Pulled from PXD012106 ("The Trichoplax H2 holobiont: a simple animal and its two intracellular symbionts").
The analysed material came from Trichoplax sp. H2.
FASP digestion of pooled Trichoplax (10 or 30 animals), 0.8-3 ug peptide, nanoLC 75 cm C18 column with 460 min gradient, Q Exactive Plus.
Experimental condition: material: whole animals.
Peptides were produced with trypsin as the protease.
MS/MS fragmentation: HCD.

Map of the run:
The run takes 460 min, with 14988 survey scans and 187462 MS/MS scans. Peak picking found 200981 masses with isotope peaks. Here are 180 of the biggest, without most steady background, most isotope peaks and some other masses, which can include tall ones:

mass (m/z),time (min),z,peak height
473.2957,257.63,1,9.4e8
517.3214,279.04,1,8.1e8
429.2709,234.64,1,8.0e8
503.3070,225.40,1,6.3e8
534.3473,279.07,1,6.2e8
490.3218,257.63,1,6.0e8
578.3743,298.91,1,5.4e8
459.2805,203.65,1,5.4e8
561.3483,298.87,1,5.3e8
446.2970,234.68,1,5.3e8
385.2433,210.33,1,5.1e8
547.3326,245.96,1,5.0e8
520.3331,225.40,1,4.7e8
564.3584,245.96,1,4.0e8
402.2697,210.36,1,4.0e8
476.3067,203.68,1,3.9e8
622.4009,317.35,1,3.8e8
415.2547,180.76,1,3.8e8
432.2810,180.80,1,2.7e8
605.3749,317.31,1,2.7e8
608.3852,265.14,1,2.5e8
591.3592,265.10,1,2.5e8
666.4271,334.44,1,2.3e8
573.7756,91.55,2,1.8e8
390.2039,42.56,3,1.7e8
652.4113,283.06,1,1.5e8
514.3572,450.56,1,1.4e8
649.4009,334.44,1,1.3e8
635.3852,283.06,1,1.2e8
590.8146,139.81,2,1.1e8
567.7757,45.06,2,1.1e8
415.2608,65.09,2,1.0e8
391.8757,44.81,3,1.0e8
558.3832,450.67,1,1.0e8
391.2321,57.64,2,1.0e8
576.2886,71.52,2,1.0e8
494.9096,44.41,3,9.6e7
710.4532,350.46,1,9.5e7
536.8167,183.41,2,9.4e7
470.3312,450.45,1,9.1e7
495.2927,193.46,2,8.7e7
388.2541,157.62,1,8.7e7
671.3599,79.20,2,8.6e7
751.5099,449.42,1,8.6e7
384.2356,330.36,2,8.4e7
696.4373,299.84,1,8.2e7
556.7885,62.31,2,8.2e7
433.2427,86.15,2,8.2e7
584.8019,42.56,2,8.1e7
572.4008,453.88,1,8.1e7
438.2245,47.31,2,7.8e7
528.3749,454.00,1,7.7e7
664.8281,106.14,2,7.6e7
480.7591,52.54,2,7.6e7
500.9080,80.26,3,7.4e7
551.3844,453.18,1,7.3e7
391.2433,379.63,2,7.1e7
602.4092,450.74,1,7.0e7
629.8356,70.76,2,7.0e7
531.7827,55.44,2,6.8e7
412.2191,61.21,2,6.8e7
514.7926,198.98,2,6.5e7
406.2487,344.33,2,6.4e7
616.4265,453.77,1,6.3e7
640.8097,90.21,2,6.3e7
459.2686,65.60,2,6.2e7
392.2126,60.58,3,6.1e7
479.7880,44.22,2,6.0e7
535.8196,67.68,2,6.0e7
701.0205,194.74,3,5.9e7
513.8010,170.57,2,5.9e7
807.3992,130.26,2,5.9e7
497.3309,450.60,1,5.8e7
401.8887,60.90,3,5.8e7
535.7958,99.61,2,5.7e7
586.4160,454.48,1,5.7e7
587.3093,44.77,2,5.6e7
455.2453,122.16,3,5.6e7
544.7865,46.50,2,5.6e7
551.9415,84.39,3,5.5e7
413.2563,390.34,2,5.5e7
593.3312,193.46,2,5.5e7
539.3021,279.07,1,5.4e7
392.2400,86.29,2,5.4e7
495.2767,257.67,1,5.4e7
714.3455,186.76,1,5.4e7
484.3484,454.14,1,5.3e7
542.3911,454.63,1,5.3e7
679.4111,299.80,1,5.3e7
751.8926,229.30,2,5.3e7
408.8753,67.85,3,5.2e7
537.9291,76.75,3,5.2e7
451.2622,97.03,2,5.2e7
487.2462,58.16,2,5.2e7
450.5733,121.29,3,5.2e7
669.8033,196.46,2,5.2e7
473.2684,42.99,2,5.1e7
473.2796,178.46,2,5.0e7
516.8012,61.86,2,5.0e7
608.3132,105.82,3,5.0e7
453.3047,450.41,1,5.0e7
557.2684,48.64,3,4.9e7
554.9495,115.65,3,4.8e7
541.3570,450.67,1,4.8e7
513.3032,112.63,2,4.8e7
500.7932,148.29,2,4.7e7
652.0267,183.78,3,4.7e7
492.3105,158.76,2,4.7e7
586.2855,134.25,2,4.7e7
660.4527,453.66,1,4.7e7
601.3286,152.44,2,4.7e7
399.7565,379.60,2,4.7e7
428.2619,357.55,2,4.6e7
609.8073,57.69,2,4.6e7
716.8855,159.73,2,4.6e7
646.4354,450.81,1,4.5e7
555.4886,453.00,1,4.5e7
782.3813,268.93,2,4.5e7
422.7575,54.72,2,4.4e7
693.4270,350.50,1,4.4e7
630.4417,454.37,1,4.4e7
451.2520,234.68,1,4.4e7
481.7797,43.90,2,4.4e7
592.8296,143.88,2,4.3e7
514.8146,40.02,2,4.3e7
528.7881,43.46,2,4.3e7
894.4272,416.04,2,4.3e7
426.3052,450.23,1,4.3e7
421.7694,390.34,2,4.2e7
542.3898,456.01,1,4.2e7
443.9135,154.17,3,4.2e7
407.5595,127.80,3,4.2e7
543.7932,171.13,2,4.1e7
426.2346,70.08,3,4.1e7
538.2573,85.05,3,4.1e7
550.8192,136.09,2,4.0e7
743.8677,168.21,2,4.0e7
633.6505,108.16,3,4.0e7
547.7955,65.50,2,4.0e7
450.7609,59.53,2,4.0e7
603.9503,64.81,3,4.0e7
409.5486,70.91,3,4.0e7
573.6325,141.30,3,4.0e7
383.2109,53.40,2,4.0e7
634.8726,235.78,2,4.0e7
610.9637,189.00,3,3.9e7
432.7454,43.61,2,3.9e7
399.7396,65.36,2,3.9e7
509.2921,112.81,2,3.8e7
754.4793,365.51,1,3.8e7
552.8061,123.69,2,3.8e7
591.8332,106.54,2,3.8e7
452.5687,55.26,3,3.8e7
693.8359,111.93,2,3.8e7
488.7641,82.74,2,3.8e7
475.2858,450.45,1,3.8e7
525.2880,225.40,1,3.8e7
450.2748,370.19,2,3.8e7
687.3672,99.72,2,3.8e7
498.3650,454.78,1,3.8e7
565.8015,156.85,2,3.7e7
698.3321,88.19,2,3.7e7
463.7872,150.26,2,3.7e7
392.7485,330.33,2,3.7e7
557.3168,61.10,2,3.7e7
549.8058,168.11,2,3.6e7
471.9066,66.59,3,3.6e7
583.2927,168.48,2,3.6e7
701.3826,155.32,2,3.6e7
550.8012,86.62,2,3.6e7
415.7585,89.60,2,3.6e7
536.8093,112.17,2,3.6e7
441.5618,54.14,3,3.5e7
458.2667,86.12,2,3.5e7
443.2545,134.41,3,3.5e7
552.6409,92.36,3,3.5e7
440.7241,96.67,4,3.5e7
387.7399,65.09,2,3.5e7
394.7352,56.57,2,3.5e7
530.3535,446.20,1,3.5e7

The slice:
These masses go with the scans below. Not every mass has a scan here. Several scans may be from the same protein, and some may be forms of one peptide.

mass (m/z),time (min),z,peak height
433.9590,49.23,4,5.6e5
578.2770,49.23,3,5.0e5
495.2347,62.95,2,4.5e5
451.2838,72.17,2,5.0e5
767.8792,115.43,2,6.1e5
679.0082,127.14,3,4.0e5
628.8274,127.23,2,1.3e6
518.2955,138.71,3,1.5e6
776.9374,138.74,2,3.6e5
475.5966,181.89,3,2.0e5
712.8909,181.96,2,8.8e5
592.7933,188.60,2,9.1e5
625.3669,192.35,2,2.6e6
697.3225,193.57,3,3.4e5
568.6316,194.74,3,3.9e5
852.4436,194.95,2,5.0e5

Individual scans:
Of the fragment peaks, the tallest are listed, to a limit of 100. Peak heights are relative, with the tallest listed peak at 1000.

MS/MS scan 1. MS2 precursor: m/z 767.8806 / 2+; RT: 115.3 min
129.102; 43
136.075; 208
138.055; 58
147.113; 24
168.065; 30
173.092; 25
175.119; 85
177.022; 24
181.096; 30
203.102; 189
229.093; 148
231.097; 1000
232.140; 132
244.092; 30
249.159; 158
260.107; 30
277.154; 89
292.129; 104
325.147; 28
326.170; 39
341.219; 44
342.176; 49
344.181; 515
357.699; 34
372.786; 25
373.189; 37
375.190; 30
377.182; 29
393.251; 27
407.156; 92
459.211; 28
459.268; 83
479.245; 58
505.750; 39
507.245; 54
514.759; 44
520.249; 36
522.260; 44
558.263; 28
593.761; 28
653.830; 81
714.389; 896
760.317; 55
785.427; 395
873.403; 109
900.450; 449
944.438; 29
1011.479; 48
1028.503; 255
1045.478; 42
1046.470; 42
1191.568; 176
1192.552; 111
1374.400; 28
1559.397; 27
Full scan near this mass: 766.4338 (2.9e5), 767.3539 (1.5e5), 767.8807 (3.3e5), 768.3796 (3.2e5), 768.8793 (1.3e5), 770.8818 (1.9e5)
Identified fragments: 175.119 is y1 +R, 459.268 is y5, 714.389 is y8 +PAS, 357.699 is y8^2, 785.427 is y9 +A, 900.450 is y10 +D, 1028.503 is y11 +Q, 514.759 is y11^2, 1191.568 is y12 +Y, 231.097 is b2 +TE, 344.181 is b3 +L, 507.245 is b4 +Y, 1011.479 is y11-17, 505.750 is y11-18^2, 326.170 is b3-18, 203.102 is a2, 244.092 is internal-QD, 249.159 is internal-LY-28, 277.154 is internal-LY, 292.129 is internal-YQ, 407.156 is internal-YQD, 136.075 is imm. Y
Top candidate: TELYQDAPASGAGVR
ID confidence: 98%
Protein: Anion exchange protein (TRIADDRAFT_54168, B3RRA8, Trichoplax adhaerens)

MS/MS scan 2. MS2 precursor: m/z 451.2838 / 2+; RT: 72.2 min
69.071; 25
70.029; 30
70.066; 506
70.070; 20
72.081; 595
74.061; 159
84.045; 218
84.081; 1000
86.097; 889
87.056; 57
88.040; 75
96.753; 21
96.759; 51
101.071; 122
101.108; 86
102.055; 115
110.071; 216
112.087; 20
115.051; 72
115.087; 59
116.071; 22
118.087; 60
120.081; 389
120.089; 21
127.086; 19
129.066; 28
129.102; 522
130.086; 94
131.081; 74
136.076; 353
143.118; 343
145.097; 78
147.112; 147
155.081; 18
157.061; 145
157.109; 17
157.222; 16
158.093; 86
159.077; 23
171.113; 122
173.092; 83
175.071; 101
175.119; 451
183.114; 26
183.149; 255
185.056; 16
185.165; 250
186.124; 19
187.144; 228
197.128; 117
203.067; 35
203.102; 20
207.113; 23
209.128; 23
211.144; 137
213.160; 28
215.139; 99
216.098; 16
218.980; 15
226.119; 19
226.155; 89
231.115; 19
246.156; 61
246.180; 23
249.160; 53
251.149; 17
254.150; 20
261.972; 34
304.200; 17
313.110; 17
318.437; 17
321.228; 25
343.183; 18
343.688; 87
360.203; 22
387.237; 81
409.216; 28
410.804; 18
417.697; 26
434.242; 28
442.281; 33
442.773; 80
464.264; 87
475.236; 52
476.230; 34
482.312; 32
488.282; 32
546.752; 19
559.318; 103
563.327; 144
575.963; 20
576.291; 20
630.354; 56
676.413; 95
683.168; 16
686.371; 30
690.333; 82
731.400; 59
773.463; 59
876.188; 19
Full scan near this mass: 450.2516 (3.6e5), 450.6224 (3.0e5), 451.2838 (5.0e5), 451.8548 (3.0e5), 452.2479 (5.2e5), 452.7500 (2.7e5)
Identified fragments: 175.119 is y1 +R, 246.156 is y2 +A, 464.264 is y4 +AF, 563.327 is y5 +V, 676.413 is y6 +I, 773.463 is y7 +P, 387.237 is y7^2, 226.155 is b2 +KP, 157.109 is y1-18, 158.093 is y1-17, 209.128 is b2-17, 321.228 is b3-18, 211.144 is b4-17^2, 101.108 is a1, 442.281 is p-18^2, 442.773 is p-17^2, 70.066 is imm. P, 72.081 is imm. V, 84.081 is imm. K-17, 86.097 is imm. L/I, 112.087 is imm. R-17, 120.081 is imm. F
Top candidate: KPIVAFAR
ID confidence: 99%
Protein: Anion exchange protein (TRIADDRAFT_54168, B3RRA8, Trichoplax adhaerens)

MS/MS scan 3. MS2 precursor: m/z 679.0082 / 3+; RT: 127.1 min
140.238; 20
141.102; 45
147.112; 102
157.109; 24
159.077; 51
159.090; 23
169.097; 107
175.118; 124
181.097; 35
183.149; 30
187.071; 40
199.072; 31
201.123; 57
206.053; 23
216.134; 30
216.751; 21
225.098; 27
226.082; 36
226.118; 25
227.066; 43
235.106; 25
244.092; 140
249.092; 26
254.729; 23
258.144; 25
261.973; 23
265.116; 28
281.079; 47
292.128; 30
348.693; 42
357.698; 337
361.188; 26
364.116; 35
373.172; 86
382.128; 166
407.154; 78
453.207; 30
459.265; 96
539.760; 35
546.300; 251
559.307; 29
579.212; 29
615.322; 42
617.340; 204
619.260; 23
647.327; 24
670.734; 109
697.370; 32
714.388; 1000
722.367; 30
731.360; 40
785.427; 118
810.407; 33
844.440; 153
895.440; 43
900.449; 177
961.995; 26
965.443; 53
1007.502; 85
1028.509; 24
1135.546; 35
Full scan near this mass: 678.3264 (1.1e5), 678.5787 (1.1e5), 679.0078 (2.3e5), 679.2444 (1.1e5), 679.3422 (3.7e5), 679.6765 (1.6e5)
Compared with scan 1, this peptide measures about 500.26 Da heavier. Recurring here: that scan's y1, y5, y8, y8^2, y9, y10 and y11. Shifted by that mass: that scan's b2 to 731.360 (b7 here), b3 to 844.440 (b8 here), b4 to 1007.502 (b9 here).
Identified fragments: 175.118 is y1 +R, 459.265 is y5, 546.300 is y6 +S, 617.340 is y7 +A, 714.388 is y8 +P, 357.698 is y8^2, 785.427 is y9 +A, 900.449 is y10 +D, 1028.509 is y11 +Q, 373.172 is b4, 731.360 is b7 +KTE, 844.440 is b8 +L, 1007.502 is b9 +Y, 157.109 is y1-18, 697.370 is y8-17, 348.693 is y8-18^2, 258.144 is a3, 141.102 is internal-AP-28, 159.077 is internal-AS, 169.097 is internal-AP, 187.071 is internal-DA, 201.123 is internal-IS, 216.134 is internal-SK, 244.092 is internal-QD, 292.128 is internal-YQ, 407.154 is internal-YQD
Top candidate: GDISKTELYQDAPASGAGVR
ID confidence: 99%
Protein: Anion exchange protein (TRIADDRAFT_54168, B3RRA8, Trichoplax adhaerens)

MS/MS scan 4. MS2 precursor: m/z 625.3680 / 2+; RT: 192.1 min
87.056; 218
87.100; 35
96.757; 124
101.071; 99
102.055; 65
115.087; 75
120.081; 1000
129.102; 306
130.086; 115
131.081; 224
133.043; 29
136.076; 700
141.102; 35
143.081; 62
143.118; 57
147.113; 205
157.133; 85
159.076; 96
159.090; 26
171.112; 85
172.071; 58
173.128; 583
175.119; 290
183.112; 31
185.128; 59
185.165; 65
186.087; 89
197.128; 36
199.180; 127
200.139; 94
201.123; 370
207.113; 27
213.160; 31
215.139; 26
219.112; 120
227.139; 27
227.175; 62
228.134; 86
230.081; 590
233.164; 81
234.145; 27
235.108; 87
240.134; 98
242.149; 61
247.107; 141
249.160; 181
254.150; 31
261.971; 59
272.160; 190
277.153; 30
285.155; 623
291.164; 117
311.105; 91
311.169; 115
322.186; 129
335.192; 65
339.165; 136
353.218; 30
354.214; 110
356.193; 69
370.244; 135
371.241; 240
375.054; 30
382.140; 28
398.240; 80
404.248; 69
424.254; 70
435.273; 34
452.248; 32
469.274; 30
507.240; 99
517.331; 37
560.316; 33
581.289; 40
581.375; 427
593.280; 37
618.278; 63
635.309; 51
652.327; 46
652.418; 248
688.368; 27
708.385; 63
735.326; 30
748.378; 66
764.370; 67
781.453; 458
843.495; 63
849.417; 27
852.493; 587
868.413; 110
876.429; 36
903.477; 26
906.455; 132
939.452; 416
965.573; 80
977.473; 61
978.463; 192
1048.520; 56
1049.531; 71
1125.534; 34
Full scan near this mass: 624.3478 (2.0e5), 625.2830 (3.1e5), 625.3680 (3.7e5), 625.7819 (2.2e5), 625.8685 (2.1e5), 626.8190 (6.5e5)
Identified fragments: 175.119 is y1 +R, 371.241 is y3 +PV, 581.375 is y5 +PI, 652.418 is y6 +A, 781.453 is y7 +E, 852.493 is y8 +A, 965.573 is y9 +L, 171.112 is b2 +LG, 285.155 is b3 +N, 398.240 is b4 +L, 469.274 is b5 +A, 354.214 is y3-17, 560.316 is y11-17^2, 452.248 is b5-17, 581.289 is b6-17, 652.327 is b7-17, 143.118 is a2, 370.244 is a4, 356.193 is internal-GNLA, 87.056 is imm. N, 102.055 is imm. E
Top candidate: LGNLAEAPIPVR
ID confidence: 99%
Protein: Anion exchange protein (TRIADDRAFT_54168, B3RRA8, Trichoplax adhaerens)
Looks chimeric with: YM[+15.9949]AC[+57.0215]C[+57.0215]LLFR, charge 2, m/z 625.28; its peaks: 311.105 is b2, 322.186 is y2, 382.140 is b3, 435.273 is y3, 708.385 is y5, 868.413 is y6, 939.452 is y7

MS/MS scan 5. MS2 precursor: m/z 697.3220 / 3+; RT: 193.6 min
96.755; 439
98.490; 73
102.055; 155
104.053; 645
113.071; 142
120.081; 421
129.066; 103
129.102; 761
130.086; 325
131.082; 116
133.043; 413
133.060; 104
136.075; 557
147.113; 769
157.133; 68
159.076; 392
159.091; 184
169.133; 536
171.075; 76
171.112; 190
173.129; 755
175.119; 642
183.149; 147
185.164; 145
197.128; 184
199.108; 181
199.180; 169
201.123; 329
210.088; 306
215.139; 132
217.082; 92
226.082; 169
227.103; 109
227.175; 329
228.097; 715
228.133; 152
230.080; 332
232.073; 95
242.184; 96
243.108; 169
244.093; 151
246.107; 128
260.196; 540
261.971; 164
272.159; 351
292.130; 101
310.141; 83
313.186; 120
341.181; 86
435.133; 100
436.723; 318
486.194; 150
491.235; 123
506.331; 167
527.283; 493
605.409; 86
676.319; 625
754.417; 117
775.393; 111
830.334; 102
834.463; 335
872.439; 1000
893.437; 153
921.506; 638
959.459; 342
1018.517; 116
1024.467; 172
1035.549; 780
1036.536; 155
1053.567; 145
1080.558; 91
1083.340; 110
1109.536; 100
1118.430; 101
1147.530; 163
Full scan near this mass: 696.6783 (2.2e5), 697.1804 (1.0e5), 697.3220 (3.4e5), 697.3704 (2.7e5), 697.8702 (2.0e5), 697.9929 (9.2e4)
Identified fragments: 175.119 is y1 +R, 491.235 is y4 +GVC[+57.0215], 676.319 is y6 +GQ, 775.393 is y7 +V, 872.439 is y8 +P, 436.723 is y8^2, 1147.530 is y11 +GMS, 244.093 is b2 +NE, 486.194 is b4 +NQ, 226.082 is b2-18, 243.108 is internal-GQG, 341.181 is internal-SPVG, 102.055 is imm. E, 104.053 is imm. M, 133.043 is imm. C(cam)
Top candidate: NENQIC[+57.0215]AIGMSPVGQGVC[+57.0215]R
ID confidence: 99%
Protein: IGFBP N-terminal domain-containing protein (TRIADDRAFT_64395, B3SCG1, Trichoplax adhaerens)
Looks chimeric with: ASSLNSNDVFVLK, charge 2, m/z 697.37; its peaks: 147.113 is y1, 159.076 is b2, 246.107 is b3, 260.196 is y2, 506.331 is y4, 921.506 is y8, 1035.549 is y9

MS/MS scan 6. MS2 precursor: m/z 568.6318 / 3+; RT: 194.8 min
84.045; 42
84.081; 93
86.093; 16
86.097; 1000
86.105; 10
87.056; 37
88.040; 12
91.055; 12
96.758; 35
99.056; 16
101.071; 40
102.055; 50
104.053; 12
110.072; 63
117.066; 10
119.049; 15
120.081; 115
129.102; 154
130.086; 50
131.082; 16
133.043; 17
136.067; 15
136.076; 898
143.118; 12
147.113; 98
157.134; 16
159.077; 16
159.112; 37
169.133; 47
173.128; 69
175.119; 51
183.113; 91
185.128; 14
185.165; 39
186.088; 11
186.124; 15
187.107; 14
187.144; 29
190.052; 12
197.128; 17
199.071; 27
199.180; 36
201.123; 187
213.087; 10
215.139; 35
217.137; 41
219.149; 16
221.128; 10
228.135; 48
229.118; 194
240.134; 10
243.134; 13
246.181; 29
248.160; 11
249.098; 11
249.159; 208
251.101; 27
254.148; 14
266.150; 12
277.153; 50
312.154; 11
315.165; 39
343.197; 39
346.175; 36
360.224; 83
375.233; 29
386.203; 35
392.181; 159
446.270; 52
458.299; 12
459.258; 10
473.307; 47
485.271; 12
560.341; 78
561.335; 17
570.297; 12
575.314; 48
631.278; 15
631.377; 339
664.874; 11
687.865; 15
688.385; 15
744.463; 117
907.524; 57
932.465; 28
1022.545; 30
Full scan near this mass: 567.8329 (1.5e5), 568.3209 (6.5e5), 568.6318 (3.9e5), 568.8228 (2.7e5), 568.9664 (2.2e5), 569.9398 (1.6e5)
Identified fragments: 175.119 is y1 +R, 375.233 is y3 +SI, 446.270 is y4 +A, 575.314 is y5 +E, 932.465 is y8 +DEL, 687.865 is y12^2, 199.071 is b2-18, 312.154 is b3-18, 102.055 is a1, 315.165 is internal-SVQ, 84.045 is imm. E-18, 84.081 is imm. K-17, 86.097 is imm. L/I, 88.040 is imm. D, 101.071 is imm. Q
Top candidate: [+42.0106]-SSLSVQKDELEASIR
ID confidence: 99%
Protein: Anion exchange protein (TRIADDRAFT_54168, B3RRA8, Trichoplax adhaerens)
Looks chimeric with: LDYIASLNVK, charge 2, m/z 568.32; its peaks: 147.113 is y1, 229.118 is b2, 246.181 is y2, 360.224 is y3, 392.181 is b3, 473.307 is y4, 560.341 is y5, 631.377 is y6, 744.463 is y7, 907.524 is y8, 1022.545 is y9

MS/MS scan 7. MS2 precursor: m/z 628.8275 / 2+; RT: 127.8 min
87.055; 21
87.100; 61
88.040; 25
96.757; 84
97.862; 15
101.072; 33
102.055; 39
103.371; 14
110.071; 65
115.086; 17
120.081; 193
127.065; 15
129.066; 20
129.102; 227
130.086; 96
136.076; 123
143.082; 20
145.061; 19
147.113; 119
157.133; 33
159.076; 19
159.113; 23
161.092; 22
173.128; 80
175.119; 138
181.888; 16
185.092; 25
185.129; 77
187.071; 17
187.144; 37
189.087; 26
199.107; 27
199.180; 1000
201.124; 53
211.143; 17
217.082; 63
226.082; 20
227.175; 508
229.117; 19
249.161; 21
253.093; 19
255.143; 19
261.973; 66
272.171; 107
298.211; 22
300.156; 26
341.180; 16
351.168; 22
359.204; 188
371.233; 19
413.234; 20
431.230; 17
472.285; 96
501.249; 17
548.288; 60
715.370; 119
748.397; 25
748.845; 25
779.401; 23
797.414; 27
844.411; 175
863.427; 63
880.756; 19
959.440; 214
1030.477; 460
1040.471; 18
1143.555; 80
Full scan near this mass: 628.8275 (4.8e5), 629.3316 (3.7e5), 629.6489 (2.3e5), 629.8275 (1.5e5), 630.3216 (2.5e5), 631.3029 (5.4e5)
Identified fragments: 175.119 is y1 +R, 272.171 is y2 +P, 359.204 is y3 +S, 472.285 is y4 +L, 715.370 is y6 +NE, 844.411 is y7 +E, 959.440 is y8 +D, 1030.477 is y9 +A, 1143.555 is y10 +L, 227.175 is b2 +IL, 298.211 is b3 +A, 413.234 is b4 +D, 255.143 is y2-17, 199.180 is a2, 157.133 is internal-LA-28, 159.076 is internal-AD-28, 173.128 is internal-LS-28, 185.092 is internal-SP, 185.129 is internal-LA, 187.071 is internal-AD, 201.124 is internal-LS, 300.156 is internal-LAD, 87.055 is imm. N, 88.040 is imm. D, 102.055 is imm. E
Top candidate: ILADENELSPR
ID confidence: 99%
Protein: Anion exchange protein (TRIADDRAFT_54168, B3RRA8, Trichoplax adhaerens)

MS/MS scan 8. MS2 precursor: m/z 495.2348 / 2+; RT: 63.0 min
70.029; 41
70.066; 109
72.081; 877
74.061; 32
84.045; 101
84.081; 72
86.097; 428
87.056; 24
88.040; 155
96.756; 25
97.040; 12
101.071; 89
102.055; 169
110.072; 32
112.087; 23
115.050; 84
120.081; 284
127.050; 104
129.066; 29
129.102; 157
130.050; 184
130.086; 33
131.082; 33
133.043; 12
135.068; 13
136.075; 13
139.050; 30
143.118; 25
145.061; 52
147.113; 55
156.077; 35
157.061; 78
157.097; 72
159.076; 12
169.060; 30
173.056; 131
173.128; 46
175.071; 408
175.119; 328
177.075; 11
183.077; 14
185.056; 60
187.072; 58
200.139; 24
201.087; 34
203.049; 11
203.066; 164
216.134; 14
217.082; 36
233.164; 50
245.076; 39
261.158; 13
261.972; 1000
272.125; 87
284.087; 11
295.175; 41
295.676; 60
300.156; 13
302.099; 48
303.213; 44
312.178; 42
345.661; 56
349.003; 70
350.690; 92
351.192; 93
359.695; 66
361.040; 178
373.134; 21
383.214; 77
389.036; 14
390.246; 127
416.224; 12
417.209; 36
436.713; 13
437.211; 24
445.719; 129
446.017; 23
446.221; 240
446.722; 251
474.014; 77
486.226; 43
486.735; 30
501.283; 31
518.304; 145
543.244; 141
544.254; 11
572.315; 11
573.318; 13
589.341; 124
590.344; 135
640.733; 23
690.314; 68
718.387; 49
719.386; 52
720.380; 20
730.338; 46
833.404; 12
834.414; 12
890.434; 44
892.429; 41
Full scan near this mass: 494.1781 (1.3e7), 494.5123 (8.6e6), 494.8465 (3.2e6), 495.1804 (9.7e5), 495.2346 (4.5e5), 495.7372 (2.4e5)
Identified fragments: 175.119 is y1 +R, 312.178 is y2 +H, 383.214 is y3 +A, 543.244 is y4 +C[+57.0215], 272.125 is y4^2, 690.314 is y5 +F, 345.661 is y5^2, 187.072 is b2 +EG, 300.156 is b3 +L, 169.060 is b2-18, 102.055 is a1, 159.076 is a2, 486.226 is p-18^2, 84.045 is imm. E-18, 86.097 is imm. L/I, 110.072 is imm. H, 112.087 is imm. R-17, 120.081 is imm. F, 133.043 is imm. C(cam)
Top candidate: EGLFC[+57.0215]AHR
ID confidence: 99%
Protein: IGFBP N-terminal domain-containing protein (TRIADDRAFT_64395, B3SCG1, Trichoplax adhaerens)

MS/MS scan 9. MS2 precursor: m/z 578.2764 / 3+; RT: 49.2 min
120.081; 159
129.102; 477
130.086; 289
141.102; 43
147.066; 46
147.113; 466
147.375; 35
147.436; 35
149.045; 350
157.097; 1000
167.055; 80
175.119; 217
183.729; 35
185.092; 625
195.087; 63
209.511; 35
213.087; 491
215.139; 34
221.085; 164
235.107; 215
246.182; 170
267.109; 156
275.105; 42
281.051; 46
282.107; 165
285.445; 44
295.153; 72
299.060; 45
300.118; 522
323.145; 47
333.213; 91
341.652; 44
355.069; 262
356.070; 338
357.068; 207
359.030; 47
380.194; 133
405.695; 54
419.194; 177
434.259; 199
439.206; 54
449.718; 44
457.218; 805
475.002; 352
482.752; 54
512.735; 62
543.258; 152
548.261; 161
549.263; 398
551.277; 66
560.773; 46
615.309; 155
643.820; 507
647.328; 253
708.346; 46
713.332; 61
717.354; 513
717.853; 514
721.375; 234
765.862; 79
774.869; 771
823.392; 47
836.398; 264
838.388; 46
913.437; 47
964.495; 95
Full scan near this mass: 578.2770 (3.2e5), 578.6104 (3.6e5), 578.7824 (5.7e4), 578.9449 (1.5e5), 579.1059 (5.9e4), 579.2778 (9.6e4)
Identified fragments: 147.113 is y1 +K, 246.182 is y2 +V, 333.213 is y3 +S, 434.259 is y4 +T, 721.375 is y7 +GTE, 836.398 is y8 +D, 964.495 is y9 +K, 482.752 is y9^2, 551.277 is y10^2 +H, 615.309 is y12^2 +AG, 643.820 is y13^2 +G, 717.354 is y14^2 +F, 774.869 is y15^2 +D, 823.392 is y16^2 +P, 549.263 is y16^3, 185.092 is b2 +SP, 300.118 is b3 +D, 129.102 is y1-18, 130.086 is y1-17, 647.328 is y6-17, 708.346 is y14-18^2, 765.862 is y15-18^2, 282.107 is b3-18, 157.097 is a2, 195.087 is internal-GH, 213.087 is internal-PD, 323.145 is internal-GAGH, 120.081 is imm. F, 717.853 is y14^2 iso1
Top candidate: SPDFGAGHKDGTETSVK
ID confidence: 99%
Protein: Anion exchange protein (TRIADDRAFT_54168, B3RRA8, Trichoplax adhaerens)

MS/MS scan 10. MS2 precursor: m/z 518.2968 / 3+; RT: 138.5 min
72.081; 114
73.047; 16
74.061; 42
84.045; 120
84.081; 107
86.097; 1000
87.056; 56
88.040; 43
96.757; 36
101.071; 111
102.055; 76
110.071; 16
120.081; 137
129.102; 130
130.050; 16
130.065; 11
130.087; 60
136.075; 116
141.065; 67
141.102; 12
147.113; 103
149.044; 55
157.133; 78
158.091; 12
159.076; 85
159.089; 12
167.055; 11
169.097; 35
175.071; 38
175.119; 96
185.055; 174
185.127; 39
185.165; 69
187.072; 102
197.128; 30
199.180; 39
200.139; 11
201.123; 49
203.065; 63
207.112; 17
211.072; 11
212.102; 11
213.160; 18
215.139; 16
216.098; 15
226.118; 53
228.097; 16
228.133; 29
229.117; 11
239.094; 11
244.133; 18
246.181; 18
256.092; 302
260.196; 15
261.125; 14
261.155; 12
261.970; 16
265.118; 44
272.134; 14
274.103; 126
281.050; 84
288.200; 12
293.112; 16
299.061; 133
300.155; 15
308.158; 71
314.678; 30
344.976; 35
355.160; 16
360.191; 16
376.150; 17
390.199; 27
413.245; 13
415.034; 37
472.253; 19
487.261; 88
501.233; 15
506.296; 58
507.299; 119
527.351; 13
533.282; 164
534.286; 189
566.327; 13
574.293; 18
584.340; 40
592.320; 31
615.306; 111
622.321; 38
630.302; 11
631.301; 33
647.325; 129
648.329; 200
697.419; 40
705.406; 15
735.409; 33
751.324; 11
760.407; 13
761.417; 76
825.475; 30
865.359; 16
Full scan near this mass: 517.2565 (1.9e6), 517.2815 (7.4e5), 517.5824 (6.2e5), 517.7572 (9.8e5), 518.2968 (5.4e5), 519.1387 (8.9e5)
Identified fragments: 147.113 is y1 +K, 74.061 is y1^2, 261.155 is y2 +N, 390.199 is y3 +E, 615.306 is y5 +PQ, 308.158 is y5^2, 584.340 is b6, 697.419 is b7 +I, 825.475 is b8 +Q, 413.245 is b8^2, 129.102 is y1-18, 130.087 is y1-17, 244.133 is y2-17, 501.233 is y4-17, 169.097 is b2-17, 566.327 is b6-18, 355.160 is internal-PQE, 84.045 is imm. E-18, 84.081 is imm. K-17, 86.097 is imm. L/I, 87.056 is imm. N, 101.071 is imm. Q, 102.055 is imm. E
Top candidate: KGPSLTIQIPQENK
ID confidence: 98%
Protein: Anion exchange protein (TRIADDRAFT_54168, B3RRA8, Trichoplax adhaerens)
Looks chimeric with: DSAINPFNR, charge 2, m/z 517.25; its peaks: 175.119 is y1, 203.065 is b2, 274.103 is b3, 533.282 is y4, 647.325 is y5, 760.407 is y6

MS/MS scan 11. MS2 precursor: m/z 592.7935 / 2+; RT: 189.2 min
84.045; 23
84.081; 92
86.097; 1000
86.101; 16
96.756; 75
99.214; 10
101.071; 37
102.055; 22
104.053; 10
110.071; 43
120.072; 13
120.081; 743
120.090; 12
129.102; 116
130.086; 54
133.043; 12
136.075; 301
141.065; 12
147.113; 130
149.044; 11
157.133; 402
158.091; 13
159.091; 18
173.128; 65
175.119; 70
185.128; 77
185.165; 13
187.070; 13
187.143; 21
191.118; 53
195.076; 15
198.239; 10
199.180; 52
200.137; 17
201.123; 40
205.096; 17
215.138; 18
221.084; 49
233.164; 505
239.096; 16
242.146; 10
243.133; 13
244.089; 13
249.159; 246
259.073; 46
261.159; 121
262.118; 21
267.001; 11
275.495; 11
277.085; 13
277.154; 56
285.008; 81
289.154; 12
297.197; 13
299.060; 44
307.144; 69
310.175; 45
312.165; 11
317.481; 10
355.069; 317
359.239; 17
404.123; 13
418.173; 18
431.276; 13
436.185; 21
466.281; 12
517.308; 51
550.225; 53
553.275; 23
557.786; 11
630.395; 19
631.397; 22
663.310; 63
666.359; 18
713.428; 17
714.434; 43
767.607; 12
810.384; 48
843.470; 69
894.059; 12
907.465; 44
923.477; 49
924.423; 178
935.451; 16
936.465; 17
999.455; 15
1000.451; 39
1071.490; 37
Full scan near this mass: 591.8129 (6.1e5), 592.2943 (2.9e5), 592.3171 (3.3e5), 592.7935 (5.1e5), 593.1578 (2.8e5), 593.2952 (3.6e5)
Identified fragments: 147.113 is y1 +K, 307.144 is y2 +C[+57.0215], 436.185 is y3 +E, 550.225 is y4 +N, 663.310 is y5 +I, 810.384 is y6 +F, 924.423 is y8 +GG, 1071.490 is y9 +F, 261.159 is b2 +LF, 129.102 is y1-18, 130.086 is y1-17, 418.173 is y3-18, 233.164 is a2, 205.096 is internal-FG, 262.118 is internal-FGG, 404.123 is internal-NEC[+57.0215], 84.045 is imm. E-18, 84.081 is imm. K-17, 86.097 is imm. L/I, 102.055 is imm. E, 120.081 is imm. F, 133.043 is imm. C(cam)
Top candidate: LFGGFINEC[+57.0215]K
ID confidence: 99%
Protein: Anion exchange protein (TRIADDRAFT_54168, B3RRA8, Trichoplax adhaerens)

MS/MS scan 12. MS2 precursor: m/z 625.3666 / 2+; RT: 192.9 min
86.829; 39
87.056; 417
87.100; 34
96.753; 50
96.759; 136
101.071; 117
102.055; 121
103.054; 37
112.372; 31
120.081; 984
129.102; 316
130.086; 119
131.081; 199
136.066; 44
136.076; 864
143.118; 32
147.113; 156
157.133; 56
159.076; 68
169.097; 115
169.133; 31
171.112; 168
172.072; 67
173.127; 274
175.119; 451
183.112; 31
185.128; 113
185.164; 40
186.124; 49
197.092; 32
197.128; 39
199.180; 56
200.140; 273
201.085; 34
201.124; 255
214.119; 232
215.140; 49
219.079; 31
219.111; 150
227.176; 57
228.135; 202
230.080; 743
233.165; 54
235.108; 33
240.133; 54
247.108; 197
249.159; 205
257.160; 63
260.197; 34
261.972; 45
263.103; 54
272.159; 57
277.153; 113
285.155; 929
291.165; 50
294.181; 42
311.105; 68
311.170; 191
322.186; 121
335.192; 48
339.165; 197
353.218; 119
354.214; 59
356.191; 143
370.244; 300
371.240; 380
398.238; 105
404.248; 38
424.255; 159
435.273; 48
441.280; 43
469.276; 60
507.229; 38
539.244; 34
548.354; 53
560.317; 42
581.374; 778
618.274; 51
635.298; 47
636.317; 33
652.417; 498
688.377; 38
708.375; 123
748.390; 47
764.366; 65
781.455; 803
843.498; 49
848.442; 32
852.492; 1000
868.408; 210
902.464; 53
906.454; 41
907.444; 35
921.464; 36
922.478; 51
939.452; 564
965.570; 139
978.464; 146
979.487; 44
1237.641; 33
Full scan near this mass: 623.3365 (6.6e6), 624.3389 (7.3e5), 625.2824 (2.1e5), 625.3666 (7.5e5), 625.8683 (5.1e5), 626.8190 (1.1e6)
Same precursor as scan 4. The peaks in common include scan 4's b5, y1, y3, y5, y6, y7, y8 and y9.
Identified fragments: 175.119 is y1 +R, 371.240 is y3 +PV, 581.374 is y5 +PI, 652.417 is y6 +A, 781.455 is y7 +E, 852.492 is y8 +A, 965.570 is y9 +L, 171.112 is b2 +LG, 285.155 is b3 +N, 398.238 is b4 +L, 469.276 is b5 +A, 354.214 is y3-17, 748.390 is b8-18, 143.118 is a2, 257.160 is a3, 370.244 is a4, 441.280 is a5, 356.191 is internal-GNLA, 87.056 is imm. N, 102.055 is imm. E
Top candidate: LGNLAEAPIPVR
ID confidence: 99%
Protein: Anion exchange protein (TRIADDRAFT_54168, B3RRA8, Trichoplax adhaerens)

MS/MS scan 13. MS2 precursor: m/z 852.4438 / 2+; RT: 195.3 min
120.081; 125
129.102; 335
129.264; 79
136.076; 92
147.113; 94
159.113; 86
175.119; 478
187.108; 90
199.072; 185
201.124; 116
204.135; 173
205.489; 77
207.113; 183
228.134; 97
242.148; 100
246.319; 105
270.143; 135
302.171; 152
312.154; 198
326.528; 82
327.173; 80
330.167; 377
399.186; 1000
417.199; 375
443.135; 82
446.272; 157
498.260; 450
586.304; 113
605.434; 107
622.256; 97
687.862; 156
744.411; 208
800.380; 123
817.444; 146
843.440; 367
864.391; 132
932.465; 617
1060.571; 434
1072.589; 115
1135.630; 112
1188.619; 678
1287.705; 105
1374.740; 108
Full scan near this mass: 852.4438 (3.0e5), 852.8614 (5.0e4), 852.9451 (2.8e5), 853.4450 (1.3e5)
Same neutral mass as scan 6, in a different charge state. The peaks in common include that scan's y1, y4, y8 and y12^2.
Identified fragments: 175.119 is y1 +R, 446.272 is y4 +ASI, 817.444 is y7 +ELE, 932.465 is y8 +D, 1060.571 is y9 +K, 1188.619 is y10 +Q, 1287.705 is y11 +V, 1374.740 is y12 +S, 687.862 is y12^2, 744.411 is y13^2 +L, 330.167 is b3 +[+42.0106]-SSL, 417.199 is b4 +S, 586.304 is y10-17^2, 199.072 is b2-18, 312.154 is b3-18, 399.186 is b4-18, 498.260 is b5-18, 302.171 is a3, 843.440 is p-18^2, 159.113 is internal-SV-28, 187.108 is internal-SV, 201.124 is internal-SL, 228.134 is internal-VQ
Top candidate: [+42.0106]-SSLSVQKDELEASIR
ID confidence: 99%
Protein: Anion exchange protein (TRIADDRAFT_54168, B3RRA8, Trichoplax adhaerens)

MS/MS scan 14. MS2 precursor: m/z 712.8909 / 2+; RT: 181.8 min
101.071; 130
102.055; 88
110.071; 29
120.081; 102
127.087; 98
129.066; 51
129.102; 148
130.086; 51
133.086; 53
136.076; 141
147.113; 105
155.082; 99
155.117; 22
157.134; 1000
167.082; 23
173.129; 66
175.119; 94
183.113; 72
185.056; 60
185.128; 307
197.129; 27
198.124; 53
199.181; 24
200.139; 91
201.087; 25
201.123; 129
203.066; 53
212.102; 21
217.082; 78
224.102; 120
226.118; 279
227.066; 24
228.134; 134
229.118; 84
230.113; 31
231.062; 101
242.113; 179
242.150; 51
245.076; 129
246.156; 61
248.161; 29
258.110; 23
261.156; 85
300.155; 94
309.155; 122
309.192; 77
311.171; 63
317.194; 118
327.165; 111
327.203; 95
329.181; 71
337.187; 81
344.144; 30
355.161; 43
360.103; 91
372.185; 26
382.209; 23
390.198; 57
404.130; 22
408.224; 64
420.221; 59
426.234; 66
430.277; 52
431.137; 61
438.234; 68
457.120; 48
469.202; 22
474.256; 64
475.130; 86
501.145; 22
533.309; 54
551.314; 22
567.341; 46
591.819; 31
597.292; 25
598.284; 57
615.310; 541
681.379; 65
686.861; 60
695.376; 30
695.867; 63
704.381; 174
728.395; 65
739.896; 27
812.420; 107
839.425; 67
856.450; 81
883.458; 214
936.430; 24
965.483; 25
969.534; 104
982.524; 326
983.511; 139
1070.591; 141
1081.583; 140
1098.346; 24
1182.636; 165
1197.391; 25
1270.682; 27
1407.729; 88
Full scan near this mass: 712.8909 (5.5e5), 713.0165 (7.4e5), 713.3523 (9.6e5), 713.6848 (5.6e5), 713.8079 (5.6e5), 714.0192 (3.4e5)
Against scan 10, the neutral mass is about 128.10 Da lighter. Shared peaks include that scan's y1, y2, y3 and y5.
Identified fragments: 147.113 is y1 +K, 261.156 is y2 +N, 390.198 is y3 +E, 615.310 is y5 +PQ, 728.395 is y6 +I, 856.450 is y7 +Q, 969.534 is y8 +I, 1070.591 is y9 +T, 155.082 is b2 +GP, 242.113 is b3 +S, 129.102 is y1-18, 130.086 is y1-17, 372.185 is y3-18, 597.292 is y5-18, 598.284 is y5-17, 839.425 is y7-17, 420.221 is y7-17^2, 224.102 is b3-18, 337.187 is b4-18, 438.234 is b5-18, 551.314 is b6-18, 127.087 is a2, 704.381 is p-17^2, 355.161 is internal-PQE, 469.202 is internal-PQEN, 101.071 is imm. Q, 102.055 is imm. E
Top candidate: GPSLTIQIPQENK
ID confidence: 99%
Protein: Anion exchange protein (TRIADDRAFT_54168, B3RRA8, Trichoplax adhaerens)
Looks chimeric with: AIDDEDAPQTVVAMNHIAAR, charge 3, m/z 713.02; its peaks: 175.119 is y1, 185.128 is b2, 246.156 is y2, 300.155 is b3, 317.194 is y3, 430.277 is y4, 681.379 is y6, 812.420 is y7, 883.458 is y8, 982.524 is y9, 1182.636 is y11

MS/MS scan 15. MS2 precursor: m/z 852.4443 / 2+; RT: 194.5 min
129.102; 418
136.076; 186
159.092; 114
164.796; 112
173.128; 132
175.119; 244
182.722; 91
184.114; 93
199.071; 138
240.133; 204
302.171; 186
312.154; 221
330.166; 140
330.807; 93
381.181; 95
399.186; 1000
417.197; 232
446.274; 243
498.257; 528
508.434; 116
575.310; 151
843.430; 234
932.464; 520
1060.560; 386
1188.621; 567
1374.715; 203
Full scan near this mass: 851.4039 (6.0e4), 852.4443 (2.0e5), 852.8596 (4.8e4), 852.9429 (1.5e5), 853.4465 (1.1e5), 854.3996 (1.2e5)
The same neutral mass as scan 6, in a different charge state and at about the same time. Shared peaks include that scan's y1, y4, y5 and y8.
Identified fragments: 175.119 is y1 +R, 446.274 is y4 +ASI, 575.310 is y5 +E, 932.464 is y8 +DEL, 1060.560 is y9 +K, 1188.621 is y10 +Q, 1374.715 is y12 +SV, 330.166 is b3 +[+42.0106]-SSL, 417.197 is b4 +S, 199.071 is b2-18, 312.154 is b3-18, 399.186 is b4-18, 498.257 is b5-18, 302.171 is a3, 843.430 is p-18^2
Top candidate: [+42.0106]-SSLSVQKDELEASIR
ID confidence: 99%
Protein: Anion exchange protein (TRIADDRAFT_54168, B3RRA8, Trichoplax adhaerens)

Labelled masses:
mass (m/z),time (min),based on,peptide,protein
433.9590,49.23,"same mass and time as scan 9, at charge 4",SPDFGAGHKDGTETSVK,Anion exchange protein (B3RRA8)
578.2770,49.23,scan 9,SPDFGAGHKDGTETSVK,Anion exchange protein (B3RRA8)
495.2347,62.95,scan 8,EGLFC[+57.0215]AHR,IGFBP N-terminal domain-containing protein (B3SCG1)
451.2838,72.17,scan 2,KPIVAFAR,Anion exchange protein (B3RRA8)
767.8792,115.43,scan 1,TELYQDAPASGAGVR,Anion exchange protein (B3RRA8)
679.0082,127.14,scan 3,GDISKTELYQDAPASGAGVR,Anion exchange protein (B3RRA8)
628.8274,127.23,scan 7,ILADENELSPR,Anion exchange protein (B3RRA8)
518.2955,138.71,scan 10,KGPSLTIQIPQENK,Anion exchange protein (B3RRA8)
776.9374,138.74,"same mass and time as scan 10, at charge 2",KGPSLTIQIPQENK,Anion exchange protein (B3RRA8)
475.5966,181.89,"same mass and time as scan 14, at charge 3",GPSLTIQIPQENK,Anion exchange protein (B3RRA8)
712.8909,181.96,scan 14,GPSLTIQIPQENK,Anion exchange protein (B3RRA8)
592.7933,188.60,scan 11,LFGGFINEC[+57.0215]K,Anion exchange protein (B3RRA8)
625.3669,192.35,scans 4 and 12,LGNLAEAPIPVR,Anion exchange protein (B3RRA8)
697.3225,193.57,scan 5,NENQIC[+57.0215]AIGMSPVGQGVC[+57.0215]R,IGFBP N-terminal domain-containing protein (B3SCG1)
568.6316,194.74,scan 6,[+42.0106]-SSLSVQKDELEASIR,Anion exchange protein (B3RRA8)
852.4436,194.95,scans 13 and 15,[+42.0106]-SSLSVQKDELEASIR,Anion exchange protein (B3RRA8)

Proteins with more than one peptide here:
- Scans 1, 2, 3, 4, 6, 7, 9, 10, 11, 12, 13, 14 and 15: 10 peptides of Anion exchange protein (TRIADDRAFT_54168, B3RRA8, Trichoplax adhaerens). These scans cover residues 2-16, 90-103, 206-225, 350-357, 364-375, 461-471, 492-501 and 1042-1058 of its 1064 residues.
- Scans 5 and 8: 2 peptides of IGFBP N-terminal domain-containing protein (TRIADDRAFT_64395, B3SCG1, Trichoplax adhaerens). These scans cover residues 53-79 of its 155 residues.